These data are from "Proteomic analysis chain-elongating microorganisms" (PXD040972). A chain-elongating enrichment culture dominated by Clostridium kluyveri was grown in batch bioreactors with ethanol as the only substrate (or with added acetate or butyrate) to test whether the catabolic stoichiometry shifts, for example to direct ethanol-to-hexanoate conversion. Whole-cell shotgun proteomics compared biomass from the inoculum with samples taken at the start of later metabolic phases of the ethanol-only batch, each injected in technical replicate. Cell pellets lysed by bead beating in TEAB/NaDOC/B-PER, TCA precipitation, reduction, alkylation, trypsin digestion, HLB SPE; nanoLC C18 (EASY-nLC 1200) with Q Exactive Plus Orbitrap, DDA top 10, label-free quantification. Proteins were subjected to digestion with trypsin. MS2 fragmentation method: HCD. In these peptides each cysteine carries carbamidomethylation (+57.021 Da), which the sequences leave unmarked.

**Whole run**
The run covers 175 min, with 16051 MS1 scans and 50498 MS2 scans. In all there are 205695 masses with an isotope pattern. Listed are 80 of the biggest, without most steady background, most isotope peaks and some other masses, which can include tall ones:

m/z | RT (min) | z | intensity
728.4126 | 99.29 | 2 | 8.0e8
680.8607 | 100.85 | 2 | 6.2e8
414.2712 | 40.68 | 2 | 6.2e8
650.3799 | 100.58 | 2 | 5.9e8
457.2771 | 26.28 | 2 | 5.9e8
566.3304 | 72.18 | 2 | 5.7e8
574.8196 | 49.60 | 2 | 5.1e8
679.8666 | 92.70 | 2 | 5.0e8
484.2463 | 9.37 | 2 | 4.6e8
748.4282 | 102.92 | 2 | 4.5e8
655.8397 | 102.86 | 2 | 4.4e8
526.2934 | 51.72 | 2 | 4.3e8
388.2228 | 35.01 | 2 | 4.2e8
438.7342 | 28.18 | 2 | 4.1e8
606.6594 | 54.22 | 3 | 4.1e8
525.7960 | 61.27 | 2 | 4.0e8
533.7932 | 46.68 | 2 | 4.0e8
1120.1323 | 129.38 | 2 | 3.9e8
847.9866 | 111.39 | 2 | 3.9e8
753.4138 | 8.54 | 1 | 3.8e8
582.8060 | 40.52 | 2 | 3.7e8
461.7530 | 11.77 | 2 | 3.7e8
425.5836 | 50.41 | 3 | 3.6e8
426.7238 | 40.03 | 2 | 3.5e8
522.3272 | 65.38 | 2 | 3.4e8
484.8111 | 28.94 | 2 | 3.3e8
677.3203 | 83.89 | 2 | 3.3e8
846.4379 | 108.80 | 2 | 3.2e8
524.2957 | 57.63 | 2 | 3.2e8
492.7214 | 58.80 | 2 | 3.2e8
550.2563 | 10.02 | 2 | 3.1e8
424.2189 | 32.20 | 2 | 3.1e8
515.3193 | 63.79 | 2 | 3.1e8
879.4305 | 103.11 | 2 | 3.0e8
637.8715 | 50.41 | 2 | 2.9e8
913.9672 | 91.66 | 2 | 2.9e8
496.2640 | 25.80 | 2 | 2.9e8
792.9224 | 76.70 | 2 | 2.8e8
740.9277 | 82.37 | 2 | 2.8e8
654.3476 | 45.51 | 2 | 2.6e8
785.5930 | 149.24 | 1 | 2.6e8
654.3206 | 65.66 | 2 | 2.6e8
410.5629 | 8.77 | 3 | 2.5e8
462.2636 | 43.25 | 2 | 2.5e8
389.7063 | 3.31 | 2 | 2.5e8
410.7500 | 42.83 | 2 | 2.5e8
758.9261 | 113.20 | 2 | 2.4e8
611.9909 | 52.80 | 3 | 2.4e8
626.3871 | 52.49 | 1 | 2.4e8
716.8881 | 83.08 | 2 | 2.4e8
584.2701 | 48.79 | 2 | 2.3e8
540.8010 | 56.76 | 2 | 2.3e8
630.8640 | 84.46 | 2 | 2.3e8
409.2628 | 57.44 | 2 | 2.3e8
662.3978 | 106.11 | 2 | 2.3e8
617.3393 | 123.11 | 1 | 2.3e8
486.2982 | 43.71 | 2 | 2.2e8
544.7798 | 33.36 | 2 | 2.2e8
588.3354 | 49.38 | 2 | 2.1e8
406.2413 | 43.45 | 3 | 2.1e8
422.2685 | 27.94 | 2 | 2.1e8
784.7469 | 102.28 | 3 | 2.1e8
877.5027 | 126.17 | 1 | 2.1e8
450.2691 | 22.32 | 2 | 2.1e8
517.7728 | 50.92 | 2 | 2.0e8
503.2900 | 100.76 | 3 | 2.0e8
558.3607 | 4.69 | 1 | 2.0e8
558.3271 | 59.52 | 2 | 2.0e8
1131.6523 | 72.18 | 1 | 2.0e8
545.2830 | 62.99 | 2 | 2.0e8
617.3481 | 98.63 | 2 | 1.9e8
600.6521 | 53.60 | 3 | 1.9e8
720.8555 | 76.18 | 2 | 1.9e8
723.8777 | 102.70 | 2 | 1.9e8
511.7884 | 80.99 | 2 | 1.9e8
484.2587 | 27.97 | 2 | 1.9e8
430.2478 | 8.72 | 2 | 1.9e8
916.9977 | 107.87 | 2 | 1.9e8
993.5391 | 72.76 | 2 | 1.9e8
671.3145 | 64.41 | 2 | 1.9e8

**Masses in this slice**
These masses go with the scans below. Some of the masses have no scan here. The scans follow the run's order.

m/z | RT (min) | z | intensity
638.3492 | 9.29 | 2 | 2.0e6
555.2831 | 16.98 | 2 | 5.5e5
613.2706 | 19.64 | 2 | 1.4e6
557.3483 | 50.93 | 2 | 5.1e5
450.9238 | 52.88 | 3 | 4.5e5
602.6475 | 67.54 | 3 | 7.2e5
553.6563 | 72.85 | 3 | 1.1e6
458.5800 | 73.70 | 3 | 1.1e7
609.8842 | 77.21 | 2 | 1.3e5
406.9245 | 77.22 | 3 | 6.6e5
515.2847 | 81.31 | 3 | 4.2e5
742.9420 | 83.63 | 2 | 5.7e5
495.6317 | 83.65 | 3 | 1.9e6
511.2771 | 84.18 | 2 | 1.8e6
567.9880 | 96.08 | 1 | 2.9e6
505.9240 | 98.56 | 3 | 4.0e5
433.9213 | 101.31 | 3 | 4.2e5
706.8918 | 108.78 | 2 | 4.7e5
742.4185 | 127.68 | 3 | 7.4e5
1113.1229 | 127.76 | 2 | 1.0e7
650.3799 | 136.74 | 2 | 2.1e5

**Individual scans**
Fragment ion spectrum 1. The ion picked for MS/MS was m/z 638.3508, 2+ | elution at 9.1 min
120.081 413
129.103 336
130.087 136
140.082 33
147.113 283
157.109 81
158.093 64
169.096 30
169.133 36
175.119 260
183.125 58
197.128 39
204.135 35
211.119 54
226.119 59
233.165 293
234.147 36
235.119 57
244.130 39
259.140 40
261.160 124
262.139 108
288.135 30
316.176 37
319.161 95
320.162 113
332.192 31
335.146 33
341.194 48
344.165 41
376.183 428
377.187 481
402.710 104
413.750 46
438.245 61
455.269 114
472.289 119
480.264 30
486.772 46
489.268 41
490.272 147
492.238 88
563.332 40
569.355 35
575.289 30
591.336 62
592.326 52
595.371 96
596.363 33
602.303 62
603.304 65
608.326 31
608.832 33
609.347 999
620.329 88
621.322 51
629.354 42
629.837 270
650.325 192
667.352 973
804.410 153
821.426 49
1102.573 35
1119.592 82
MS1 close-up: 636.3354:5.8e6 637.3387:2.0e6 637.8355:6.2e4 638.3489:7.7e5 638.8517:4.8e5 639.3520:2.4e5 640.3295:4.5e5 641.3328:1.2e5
Fragment matches: y1-H2O (157.11) | y1-NH3 (158.09) | int. PV-CO (169.13) | y1 (175.12) | int. PV (197.13) | b2-NH3 (211.12) | int. HP (235.12) | y2-NH3 (259.14) | b7^2 (402.71) | b4-NH3 (438.25) | b4 (455.27) | y4 (472.29) | y5-H2O (591.34) | y5-NH3 (592.33) | y5 (609.35) | prec-NH3^2 (629.84) | b6-NH3 (650.33) | b6 (667.35) | b7 (804.41) | y7 (821.43) | y10-NH3 (1102.57) | y10 (1119.59)
Leading candidate: RALNPDHPVTR
Confidence: 0.99
Other candidates: none

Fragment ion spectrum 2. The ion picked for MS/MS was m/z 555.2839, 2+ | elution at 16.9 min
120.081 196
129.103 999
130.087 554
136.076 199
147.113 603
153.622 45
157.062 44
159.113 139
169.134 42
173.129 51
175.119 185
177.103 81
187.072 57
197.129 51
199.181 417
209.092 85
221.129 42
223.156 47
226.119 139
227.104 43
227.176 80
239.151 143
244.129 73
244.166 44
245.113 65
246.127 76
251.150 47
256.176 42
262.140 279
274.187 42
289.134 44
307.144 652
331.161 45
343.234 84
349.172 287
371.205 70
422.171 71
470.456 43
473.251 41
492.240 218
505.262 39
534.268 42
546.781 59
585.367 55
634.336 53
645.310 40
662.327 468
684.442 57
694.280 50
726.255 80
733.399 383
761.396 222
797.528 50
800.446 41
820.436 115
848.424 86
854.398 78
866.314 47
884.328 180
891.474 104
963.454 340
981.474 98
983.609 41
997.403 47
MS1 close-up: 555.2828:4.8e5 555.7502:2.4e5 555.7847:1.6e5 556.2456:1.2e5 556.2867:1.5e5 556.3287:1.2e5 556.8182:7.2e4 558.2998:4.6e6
Fragment matches: imm F (120.08) | y1-H2O (129.10) | y1-NH3 (130.09) | y1 (147.11) | b2-NH3 (239.15) | y2-H2O (244.13) | y2-NH3 (245.11) | b2 (256.18) | y2 (262.14) | y3-H2O (331.16) | y3 (349.17) | b3 (371.21) | y5 (505.26) | a6 (634.34) | b6 (662.33) | a7 (733.40) | b7 (761.40) | a8 (820.44) | b8 (848.42) | y8 (854.40) | b9 (963.45)
Leading candidate: VRDFSGVSDK
Confidence: 0.99
Other candidates: none

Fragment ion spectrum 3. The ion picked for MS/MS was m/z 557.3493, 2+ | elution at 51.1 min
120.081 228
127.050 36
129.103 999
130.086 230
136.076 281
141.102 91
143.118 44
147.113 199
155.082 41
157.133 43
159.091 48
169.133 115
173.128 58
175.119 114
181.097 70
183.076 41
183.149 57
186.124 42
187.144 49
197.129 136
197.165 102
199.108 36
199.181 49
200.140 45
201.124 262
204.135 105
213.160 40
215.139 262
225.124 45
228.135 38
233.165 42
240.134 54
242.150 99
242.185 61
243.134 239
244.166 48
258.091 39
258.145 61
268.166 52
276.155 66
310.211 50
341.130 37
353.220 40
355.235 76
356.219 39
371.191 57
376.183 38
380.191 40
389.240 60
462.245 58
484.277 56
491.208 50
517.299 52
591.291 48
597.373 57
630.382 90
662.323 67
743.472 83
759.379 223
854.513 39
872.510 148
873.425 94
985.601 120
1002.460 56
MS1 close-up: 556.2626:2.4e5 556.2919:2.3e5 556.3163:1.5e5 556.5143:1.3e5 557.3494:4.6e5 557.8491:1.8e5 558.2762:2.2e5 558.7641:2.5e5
Fragment matches: y1-H2O (129.10) | y1-NH3 (130.09) | y1 (147.11) | b2 (242.19) | y2-H2O (258.15) | y2 (276.16) | b3-H2O (353.22) | y3 (389.24) | y4 (517.30) | y5 (630.38) | y6 (743.47) | y7 (872.51) | y8 (985.60)
Leading candidate: KLEILQIEK
Confidence: 0.99
Other candidates: none

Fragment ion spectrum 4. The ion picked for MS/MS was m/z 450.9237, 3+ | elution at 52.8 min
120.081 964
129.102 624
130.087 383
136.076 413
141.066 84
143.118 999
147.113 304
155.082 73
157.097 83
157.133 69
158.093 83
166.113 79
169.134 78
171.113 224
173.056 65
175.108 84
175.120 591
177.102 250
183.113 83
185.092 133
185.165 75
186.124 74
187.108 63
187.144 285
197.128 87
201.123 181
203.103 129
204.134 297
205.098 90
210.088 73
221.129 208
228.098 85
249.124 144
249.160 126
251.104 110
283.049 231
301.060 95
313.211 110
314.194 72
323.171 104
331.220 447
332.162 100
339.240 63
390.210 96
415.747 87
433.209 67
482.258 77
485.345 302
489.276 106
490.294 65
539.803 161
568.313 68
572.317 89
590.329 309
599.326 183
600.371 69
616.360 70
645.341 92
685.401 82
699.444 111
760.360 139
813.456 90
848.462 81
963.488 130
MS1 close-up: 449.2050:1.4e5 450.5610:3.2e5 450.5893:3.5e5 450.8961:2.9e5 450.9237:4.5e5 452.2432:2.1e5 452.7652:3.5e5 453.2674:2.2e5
Fragment matches: imm F (120.08) | a2 (143.12) | y1-NH3 (158.09) | y2^2 (166.11) | b2 (171.11) | y1 (175.12) | y2-H2O (313.21) | y2-NH3 (314.19) | y2 (331.22) | y7^2 (415.75) | y8^2 (489.28) | y9^2 (539.80) | y10^2 (590.33) | y5-NH3 (599.33) | y5 (616.36) | y7-NH3 (813.46)
Leading candidate: AVTTFTIAVDRR as its M+1 isotope
Confidence: 0.99
Other candidates: none

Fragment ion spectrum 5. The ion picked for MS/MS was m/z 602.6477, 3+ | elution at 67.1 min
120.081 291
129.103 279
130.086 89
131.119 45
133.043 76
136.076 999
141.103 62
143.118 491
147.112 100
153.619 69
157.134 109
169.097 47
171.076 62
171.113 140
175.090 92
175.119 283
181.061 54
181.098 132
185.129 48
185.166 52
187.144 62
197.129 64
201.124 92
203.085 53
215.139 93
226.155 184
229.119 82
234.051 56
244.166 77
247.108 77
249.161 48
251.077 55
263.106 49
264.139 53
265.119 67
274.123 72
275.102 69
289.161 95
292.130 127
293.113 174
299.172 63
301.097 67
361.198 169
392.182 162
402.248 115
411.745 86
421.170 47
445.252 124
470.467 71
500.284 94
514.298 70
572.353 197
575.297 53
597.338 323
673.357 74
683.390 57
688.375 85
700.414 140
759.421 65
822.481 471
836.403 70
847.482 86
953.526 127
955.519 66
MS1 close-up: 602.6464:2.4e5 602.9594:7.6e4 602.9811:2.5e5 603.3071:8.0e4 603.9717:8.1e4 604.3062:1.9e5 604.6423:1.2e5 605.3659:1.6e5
Fragment matches: imm Y (136.08) | a2 (143.12) | b2 (171.11) | y1 (175.12) | y5^2 (299.17) | int. YEV (392.18) | y7^2 (411.75) | int. QYE (421.17) | y4 (500.28) | y5 (597.34) | y7 (822.48) | y8 (953.53)
Leading candidate: AVYQYEVMPKPPVER
Confidence: 0.90
Other candidates: none

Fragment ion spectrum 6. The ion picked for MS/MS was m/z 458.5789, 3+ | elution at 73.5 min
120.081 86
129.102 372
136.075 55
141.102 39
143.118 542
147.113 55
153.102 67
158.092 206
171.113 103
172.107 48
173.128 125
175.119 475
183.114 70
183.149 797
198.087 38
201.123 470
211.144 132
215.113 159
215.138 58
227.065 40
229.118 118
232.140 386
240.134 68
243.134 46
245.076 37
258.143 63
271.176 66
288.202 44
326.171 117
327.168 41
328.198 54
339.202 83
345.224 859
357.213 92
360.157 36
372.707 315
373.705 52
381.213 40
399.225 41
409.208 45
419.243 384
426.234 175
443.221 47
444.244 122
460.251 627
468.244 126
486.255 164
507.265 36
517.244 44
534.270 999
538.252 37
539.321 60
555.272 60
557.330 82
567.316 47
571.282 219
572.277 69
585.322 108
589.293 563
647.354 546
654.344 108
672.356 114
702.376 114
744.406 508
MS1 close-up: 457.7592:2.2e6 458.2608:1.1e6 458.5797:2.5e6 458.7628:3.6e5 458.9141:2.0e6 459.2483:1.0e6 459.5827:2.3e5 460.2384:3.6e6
Fragment matches: int. LG-CO (143.12) | y1-NH3 (158.09) | int. LG (171.11) | y1 (175.12) | a2 (201.12) | y2-NH3 (215.11) | int. LE-CO (215.14) | int. ED-H2O (227.07) | b2 (229.12) | y2 (232.14) | int. KE-H2O (240.13) | int. LE (243.13) | int. ED (245.08) | int. KE (258.14) | y3-NH3 (328.20) | b3-H2O (339.20) | y3 (345.22) | b3 (357.21) | y4-NH3 (443.22) | int. KEVS (444.24) | y4 (460.25) | b4-H2O (468.24) | b4 (486.26) | a5 (557.33) | b5-H2O (567.32) | y5-H2O (571.28) | b5 (585.32) | y5 (589.29) | b6-H2O (654.34) | b6 (672.36) | y6 (702.38)
Leading candidate: DLKEVSLEDLGR
Confidence: 0.99
Other candidates: none

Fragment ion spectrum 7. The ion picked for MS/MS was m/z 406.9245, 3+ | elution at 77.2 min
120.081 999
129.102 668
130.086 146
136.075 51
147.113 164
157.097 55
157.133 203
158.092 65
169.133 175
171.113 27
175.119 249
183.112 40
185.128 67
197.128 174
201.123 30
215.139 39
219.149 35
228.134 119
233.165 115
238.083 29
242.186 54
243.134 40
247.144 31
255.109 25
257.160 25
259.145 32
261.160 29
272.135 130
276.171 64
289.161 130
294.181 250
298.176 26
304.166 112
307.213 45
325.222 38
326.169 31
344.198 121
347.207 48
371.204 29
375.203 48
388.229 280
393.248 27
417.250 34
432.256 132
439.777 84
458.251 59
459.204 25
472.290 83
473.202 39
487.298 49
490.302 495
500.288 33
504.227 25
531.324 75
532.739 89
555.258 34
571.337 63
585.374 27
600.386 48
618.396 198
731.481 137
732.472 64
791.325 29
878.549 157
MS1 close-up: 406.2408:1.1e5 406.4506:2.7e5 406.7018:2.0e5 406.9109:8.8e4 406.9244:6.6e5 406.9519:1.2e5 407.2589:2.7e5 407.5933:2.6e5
Fragment matches: imm F (120.08) | y1-H2O (129.10) | y1-NH3 (130.09) | y1 (147.11) | int. GV (157.10) | a2 (157.13) | b2 (185.13) | y3^2 (197.13) | int. VF-CO (219.15) | int. AGV (228.13) | int. FL-CO (233.17) | int. LK (242.19) | int. VF (247.14) | int. FL (261.16) | y2-H2O (276.17) | y2 (294.18) | int. GVF (304.17) | int. KPV (325.22) | int. PVF (344.20) | int. AGVF (375.20) | y3 (393.25) | int. GVFL (417.25) | y7^2 (439.78) | y4-H2O (472.29) | y4 (490.30) | y5 (618.40) | y6 (731.48) | y7 (878.55)
Leading candidate: LAGVFLKPVFK
Confidence: 0.99
Other candidates: none

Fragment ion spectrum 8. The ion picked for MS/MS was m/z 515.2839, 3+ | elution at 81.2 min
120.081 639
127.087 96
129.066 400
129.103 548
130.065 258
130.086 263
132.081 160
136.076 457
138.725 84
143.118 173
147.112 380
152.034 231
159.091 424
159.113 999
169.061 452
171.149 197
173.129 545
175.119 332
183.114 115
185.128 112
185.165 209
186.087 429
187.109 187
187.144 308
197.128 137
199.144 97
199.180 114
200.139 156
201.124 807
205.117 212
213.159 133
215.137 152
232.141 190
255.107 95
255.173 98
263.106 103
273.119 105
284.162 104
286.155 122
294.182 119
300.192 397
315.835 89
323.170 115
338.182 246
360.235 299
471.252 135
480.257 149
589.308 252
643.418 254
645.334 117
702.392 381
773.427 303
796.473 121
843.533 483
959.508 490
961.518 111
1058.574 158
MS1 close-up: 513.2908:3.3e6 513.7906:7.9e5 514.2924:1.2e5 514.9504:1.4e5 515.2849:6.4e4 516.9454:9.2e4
Fragment matches: y1-H2O (129.10) | y1-NH3 (130.09) | y1 (147.11) | imm W (159.09) | b2-NH3 (169.06) | b2 (186.09) | b3-H2O (255.11) | b3 (273.12) | int. SLV (300.19) | y3 (360.24) | y8-H2O^2 (471.25) | y8^2 (480.26) | y5 (589.31) | y6 (702.39) | y7 (773.43) | y8 (959.51) | y9 (1058.57)
Leading candidate: GQSLVVWALNDGRK as its M+1 isotope
Confidence: 0.99
Other candidates: none

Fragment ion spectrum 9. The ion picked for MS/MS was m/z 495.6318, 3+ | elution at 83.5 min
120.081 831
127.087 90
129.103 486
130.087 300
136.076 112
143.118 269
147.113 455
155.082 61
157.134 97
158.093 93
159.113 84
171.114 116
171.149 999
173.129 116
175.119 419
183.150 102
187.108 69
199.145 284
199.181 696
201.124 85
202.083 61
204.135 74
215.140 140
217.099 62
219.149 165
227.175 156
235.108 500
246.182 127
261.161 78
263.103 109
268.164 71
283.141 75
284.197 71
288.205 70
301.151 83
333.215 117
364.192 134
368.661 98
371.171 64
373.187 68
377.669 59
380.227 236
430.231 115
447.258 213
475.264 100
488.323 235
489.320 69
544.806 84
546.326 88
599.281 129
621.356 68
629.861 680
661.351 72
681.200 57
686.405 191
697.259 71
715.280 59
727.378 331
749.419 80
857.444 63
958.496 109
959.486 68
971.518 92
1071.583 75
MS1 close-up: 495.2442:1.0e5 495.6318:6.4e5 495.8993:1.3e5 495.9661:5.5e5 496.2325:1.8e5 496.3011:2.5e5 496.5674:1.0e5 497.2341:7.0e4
Fragment matches: y1-NH3 (158.09) | y1 (175.12) | a2 (199.18) | b2 (227.18) | b3 (284.20) | y2 (288.21) | int. TDR (373.19) | y6^2 (380.23) | y4 (488.32) | y9^2 (544.81) | y11-NH3^2 (621.36) | y11^2 (629.86) | y12^2 (686.41) | y7-NH3 (857.44) | y8-NH3 (958.50) | y9-NH3 (1071.58)
Leading candidate: IIGILTDRDISIR
Confidence: 0.99
Other candidates: none

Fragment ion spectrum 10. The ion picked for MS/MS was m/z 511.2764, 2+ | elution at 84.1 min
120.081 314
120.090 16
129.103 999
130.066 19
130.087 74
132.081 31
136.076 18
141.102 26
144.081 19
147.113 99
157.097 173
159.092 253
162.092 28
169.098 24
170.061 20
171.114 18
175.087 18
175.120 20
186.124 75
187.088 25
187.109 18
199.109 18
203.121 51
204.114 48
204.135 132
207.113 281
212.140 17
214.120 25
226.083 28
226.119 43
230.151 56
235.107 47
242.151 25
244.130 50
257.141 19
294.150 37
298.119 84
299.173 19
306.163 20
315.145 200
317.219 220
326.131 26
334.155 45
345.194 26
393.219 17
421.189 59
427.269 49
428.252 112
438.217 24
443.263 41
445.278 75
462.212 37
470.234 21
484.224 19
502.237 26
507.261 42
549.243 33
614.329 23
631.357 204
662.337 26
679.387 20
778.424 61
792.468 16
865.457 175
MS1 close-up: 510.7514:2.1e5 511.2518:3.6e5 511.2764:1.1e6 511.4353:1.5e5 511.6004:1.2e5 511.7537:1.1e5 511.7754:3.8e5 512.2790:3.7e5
Fragment matches: imm F (120.08) | a2 (129.10) | y1-NH3 (130.09) | y1 (147.11) | b2 (157.10) | imm W (159.09) | int. LG (171.11) | y2-H2O (186.12) | y2-NH3 (187.11) | y2 (204.14) | int. SF-CO (207.11) | b3-H2O (226.12) | int. SF (235.11) | int. QL (242.15) | b3 (244.13) | int. QLG (299.17) | int. FW-CO (306.16) | int. WQ (315.15) | y3 (317.22) | int. FW (334.16) | int. SFW (421.19) | y4-H2O (427.27) | y4-NH3 (428.25) | y4 (445.28) | int. FWQ (462.21) | int. SFWQ (549.24) | y5-NH3 (614.33) | y5 (631.36) | y6 (778.42) | y7 (865.46)
Leading candidate: GVSFWQLGK
Confidence: 0.99
Other candidates: none

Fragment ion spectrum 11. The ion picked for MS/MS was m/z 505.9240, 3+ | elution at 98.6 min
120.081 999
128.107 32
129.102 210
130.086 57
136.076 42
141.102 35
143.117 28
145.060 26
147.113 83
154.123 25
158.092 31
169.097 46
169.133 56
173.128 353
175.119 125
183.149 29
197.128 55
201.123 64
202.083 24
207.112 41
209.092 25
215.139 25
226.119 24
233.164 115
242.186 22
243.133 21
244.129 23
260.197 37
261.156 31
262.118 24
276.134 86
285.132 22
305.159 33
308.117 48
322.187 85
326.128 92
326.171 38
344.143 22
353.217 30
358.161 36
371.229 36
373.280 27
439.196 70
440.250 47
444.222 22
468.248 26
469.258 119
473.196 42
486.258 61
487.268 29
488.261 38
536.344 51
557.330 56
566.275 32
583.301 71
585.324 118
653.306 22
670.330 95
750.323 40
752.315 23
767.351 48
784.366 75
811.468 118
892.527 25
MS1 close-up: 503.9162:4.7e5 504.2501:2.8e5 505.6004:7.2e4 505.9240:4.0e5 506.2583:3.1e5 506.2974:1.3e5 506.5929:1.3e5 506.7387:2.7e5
Fragment matches: imm F (120.08) | y1-NH3 (158.09) | y1 (175.12) | int. NS (202.08) | int. LE-CO (215.14) | b2 (242.19) | int. LE (243.13) | int. FN (262.12) | y2-NH3 (305.16) | y2 (322.19) | int. EDV (344.14) | b3-H2O (353.22) | int. LED (358.16) | b3 (371.23) | b4-H2O (468.25) | y3 (469.26) | b4 (486.26) | a5 (557.33) | y4-NH3 (566.28) | y4 (583.30) | b5 (585.32) | y5-NH3 (653.31) | y5 (670.33) | y6-NH3 (767.35) | y6 (784.37)
Leading candidate: KLEDVFNSNFFR
Confidence: 0.99
Other candidates: none

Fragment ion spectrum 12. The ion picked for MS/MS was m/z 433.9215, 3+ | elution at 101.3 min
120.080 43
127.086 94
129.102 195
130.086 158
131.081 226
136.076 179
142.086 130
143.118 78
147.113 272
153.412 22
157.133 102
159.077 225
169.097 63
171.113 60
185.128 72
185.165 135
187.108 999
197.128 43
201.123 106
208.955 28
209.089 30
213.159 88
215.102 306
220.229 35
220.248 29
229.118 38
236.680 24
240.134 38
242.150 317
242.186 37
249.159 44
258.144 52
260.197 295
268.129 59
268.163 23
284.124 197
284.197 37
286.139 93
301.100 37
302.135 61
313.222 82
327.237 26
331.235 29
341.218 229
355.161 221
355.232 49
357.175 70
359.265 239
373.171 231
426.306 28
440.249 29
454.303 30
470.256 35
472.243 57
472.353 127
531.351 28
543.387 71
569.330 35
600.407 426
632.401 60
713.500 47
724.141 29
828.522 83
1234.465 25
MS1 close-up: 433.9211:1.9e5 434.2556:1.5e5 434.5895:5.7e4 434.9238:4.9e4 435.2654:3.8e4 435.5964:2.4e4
Fragment matches: y1-H2O (129.10) | y1-NH3 (130.09) | int. SA-CO (131.08) | int. AV-CO (143.12) | y1 (147.11) | int. AI-CO (157.13) | int. SA (159.08) | int. AV (171.11) | int. AI (185.13) | int. IV-CO (185.17) | a2 (187.11) | int. DL-CO (201.12) | int. IV (213.16) | b2 (215.10) | int. DL (229.12) | y4^2 (236.68) | int. VSA-H2O (240.13) | int. LGA (242.15) | y2-H2O (242.19) | int. VSA (258.14) | y2 (260.20) | b3-H2O (284.12) | int. AIV (284.20) | int. AVD (286.14) | b3 (302.14) | int. GAIV (341.22) | b4-H2O (355.16) | int. LGAI (355.23) | int. DLGA (357.18) | y3 (359.27) | b4 (373.17) | b5 (472.24) | y4 (472.35) | y5 (543.39) | y6 (600.41) | y7 (713.50) | y8 (828.52)
Leading candidate: DVSAVDLGAIVIK
Confidence: 0.99
Other candidates: none

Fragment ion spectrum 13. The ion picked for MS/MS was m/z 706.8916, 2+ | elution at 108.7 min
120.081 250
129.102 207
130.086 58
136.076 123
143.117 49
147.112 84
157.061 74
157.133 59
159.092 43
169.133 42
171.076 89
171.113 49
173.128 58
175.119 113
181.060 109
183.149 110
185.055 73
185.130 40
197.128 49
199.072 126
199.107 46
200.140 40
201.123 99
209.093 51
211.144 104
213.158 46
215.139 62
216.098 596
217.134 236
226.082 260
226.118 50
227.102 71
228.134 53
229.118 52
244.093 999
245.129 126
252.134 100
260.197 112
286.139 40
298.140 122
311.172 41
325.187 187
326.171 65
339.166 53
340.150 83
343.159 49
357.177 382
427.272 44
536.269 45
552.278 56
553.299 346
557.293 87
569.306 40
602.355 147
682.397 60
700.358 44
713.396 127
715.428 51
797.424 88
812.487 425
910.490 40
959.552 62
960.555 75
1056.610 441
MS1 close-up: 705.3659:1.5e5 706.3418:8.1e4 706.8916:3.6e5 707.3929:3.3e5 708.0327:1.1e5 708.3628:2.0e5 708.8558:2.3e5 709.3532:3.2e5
Fragment matches: imm F (120.08) | y1-H2O (129.10) | y1-NH3 (130.09) | y1 (147.11) | int. IP-CO (183.15) | int. IN-CO (200.14) | int. LD-CO (201.12) | int. IP (211.14) | a2 (216.10) | int. PF-CO (217.13) | b2-H2O (226.08) | int. IN (228.13) | int. LD (229.12) | b2 (244.09) | int. PF (245.13) | y2 (260.20) | int. PIN (325.19) | b3-H2O (339.17) | b3-NH3 (340.15) | int. NLD (343.16) | b3 (357.18) | int. PINLD (553.30) | int. PFPIN (569.31) | y5 (602.36) | y6 (715.43) | y7 (812.49) | y8 (959.55) | y8 isotope (960.56) | y9 (1056.61)
Leading candidate: NEIPFPINLDIK
Confidence: 0.99
Other candidates: none

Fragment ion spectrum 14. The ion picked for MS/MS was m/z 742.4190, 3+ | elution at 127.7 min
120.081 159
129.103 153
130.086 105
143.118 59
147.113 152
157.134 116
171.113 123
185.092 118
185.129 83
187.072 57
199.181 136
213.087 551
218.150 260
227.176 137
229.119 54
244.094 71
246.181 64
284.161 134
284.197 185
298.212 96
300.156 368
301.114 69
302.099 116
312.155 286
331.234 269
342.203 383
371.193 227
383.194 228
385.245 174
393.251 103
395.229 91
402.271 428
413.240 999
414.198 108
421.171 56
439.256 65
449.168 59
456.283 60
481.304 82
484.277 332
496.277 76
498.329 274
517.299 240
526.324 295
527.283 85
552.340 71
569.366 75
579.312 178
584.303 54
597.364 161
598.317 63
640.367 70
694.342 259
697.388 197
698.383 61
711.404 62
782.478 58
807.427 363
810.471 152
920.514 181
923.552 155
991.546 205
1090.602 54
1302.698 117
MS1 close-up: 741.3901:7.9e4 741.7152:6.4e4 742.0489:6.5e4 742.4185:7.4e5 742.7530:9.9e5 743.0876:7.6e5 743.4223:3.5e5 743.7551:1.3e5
Fragment matches: imm F (120.08) | y1-H2O (129.10) | y1-NH3 (130.09) | a2 (143.12) | y1 (147.11) | b2 (171.11) | y2 (246.18) | b3 (284.20) | int. ALI (298.21) | int. LDA (300.16) | int. DQG (301.11) | int. DAD (302.10) | int. PDV (312.16) | int. LID (342.20) | int. PDVA (383.19) | y3 (393.25) | int. ALID (413.24) | int. IDQG (414.20) | int. LIPD (439.26) | int. DADF (449.17) | y9^2 (496.28) | y5 (579.31) | b6 (640.37) | y6 (694.34) | b7 (697.39) | a8 (782.48) | y7 (807.43) | b8 (810.47) | y8 (920.51) | b9 (923.55) | y9 (991.55) | y12 (1302.70)
Leading candidate: VALIDQGLIPDVAILDADFVK
Confidence: 0.99
Other candidates: none

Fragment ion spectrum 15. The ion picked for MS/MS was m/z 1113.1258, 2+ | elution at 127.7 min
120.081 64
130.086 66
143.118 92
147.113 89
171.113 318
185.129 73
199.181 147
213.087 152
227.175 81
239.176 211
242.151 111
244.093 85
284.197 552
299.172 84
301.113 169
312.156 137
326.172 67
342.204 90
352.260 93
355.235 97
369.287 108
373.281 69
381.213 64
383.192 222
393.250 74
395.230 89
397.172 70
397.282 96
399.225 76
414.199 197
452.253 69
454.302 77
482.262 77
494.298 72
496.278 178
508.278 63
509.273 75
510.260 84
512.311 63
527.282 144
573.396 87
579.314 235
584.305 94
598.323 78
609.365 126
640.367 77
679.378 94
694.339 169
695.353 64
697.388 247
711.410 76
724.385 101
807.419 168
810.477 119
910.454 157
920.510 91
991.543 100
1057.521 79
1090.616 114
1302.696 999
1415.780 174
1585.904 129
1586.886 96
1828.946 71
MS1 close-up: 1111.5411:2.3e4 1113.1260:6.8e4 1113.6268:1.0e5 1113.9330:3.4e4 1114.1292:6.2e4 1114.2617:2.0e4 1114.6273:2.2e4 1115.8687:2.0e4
The same neutral mass as scan 14, in a different charge state and at about the same time. Shared peaks include that scan's y1, y3, y5, y6, y7, y8, y9 and y12.
Fragment matches: imm F (120.08) | y1-NH3 (130.09) | a2 (143.12) | y1 (147.11) | b2 (171.11) | int. AL (185.13) | int. LI-CO (199.18) | int. PD (213.09) | int. LI (227.18) | int. DQ (244.09) | b3 (284.20) | int. QGL (299.17) | int. DQG (301.11) | int. PDV (312.16) | int. IPD (326.17) | int. LID (342.20) | a4 (369.29) | int. PDVA (383.19) | y3 (393.25) | b4 (397.28) | int. DVAI (399.23) | int. IDQG (414.20) | b5-H2O (494.30) | int. PDVAI (496.28) | y4 (508.28) | b5 (512.31) | y5 (579.31) | int. PDVAIL (609.37) | b6 (640.37) | b7-H2O (679.38) | y6 (694.34) | b7 (697.39) | y7 (807.42) | b8 (810.48) | y8 (920.51) | y9 (991.54) | y10 (1090.62) | y12 (1302.70) | y13 (1415.78)
Leading candidate: VALIDQGLIPDVAILDADFVK
Confidence: 0.99
Other candidates: none

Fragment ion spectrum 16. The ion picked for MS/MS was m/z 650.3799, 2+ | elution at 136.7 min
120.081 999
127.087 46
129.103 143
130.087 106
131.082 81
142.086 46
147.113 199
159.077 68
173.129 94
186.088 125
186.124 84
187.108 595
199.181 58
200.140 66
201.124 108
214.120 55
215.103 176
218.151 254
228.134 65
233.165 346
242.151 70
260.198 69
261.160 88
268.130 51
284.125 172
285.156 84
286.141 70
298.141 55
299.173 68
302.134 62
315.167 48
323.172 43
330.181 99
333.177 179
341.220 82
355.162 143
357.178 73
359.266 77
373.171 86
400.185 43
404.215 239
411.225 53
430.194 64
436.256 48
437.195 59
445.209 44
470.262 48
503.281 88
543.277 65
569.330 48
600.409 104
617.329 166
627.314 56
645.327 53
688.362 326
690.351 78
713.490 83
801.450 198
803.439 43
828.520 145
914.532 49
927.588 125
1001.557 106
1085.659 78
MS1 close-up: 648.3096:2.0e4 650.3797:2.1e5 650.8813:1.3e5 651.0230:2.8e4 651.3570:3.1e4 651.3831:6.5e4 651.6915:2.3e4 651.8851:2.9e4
Same neutral mass as scan 12, at another charge, but 35 min later. Recurring here: that scan's b3, b4, y1, y2, y3, y6, y7 and y8.
Fragment matches: y1-H2O (129.10) | y1-NH3 (130.09) | y1 (147.11) | a2 (187.11) | b2 (215.10) | int. LGA (242.15) | y2 (260.20) | b3-H2O (284.13) | int. AVD (286.14) | b3 (302.13) | int. GAIV (341.22) | b4-H2O (355.16) | int. DLGA (357.18) | y3 (359.27) | b4 (373.17) | y6 (600.41) | y7 (713.49) | y8 (828.52) | y9 (927.59) | y11 (1085.66)
Leading candidate: DVSAVDLGAIVIK
Confidence: 0.99
Other candidates: none

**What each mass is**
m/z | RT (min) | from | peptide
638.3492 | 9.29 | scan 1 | RALNPDHPVTR
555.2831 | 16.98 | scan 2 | VRDFSGVSDK
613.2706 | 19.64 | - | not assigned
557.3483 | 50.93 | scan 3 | KLEILQIEK
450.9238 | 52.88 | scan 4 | AVTTFTIAVDRR as its M+1 isotope
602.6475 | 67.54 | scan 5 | AVYQYEVMPKPPVER
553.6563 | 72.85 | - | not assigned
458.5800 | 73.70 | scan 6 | DLKEVSLEDLGR
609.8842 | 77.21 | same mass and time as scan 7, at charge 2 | LAGVFLKPVFK
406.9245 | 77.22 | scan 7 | LAGVFLKPVFK
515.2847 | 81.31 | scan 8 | GQSLVVWALNDGRK as its M+1 isotope
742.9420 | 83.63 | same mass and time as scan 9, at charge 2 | IIGILTDRDISIR
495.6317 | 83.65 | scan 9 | IIGILTDRDISIR
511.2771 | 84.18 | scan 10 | GVSFWQLGK
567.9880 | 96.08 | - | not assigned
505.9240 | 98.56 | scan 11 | KLEDVFNSNFFR
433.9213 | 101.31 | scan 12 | DVSAVDLGAIVIK
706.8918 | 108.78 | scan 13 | NEIPFPINLDIK
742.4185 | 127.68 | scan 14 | VALIDQGLIPDVAILDADFVK
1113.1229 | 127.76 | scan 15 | VALIDQGLIPDVAILDADFVK
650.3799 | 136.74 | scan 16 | DVSAVDLGAIVIK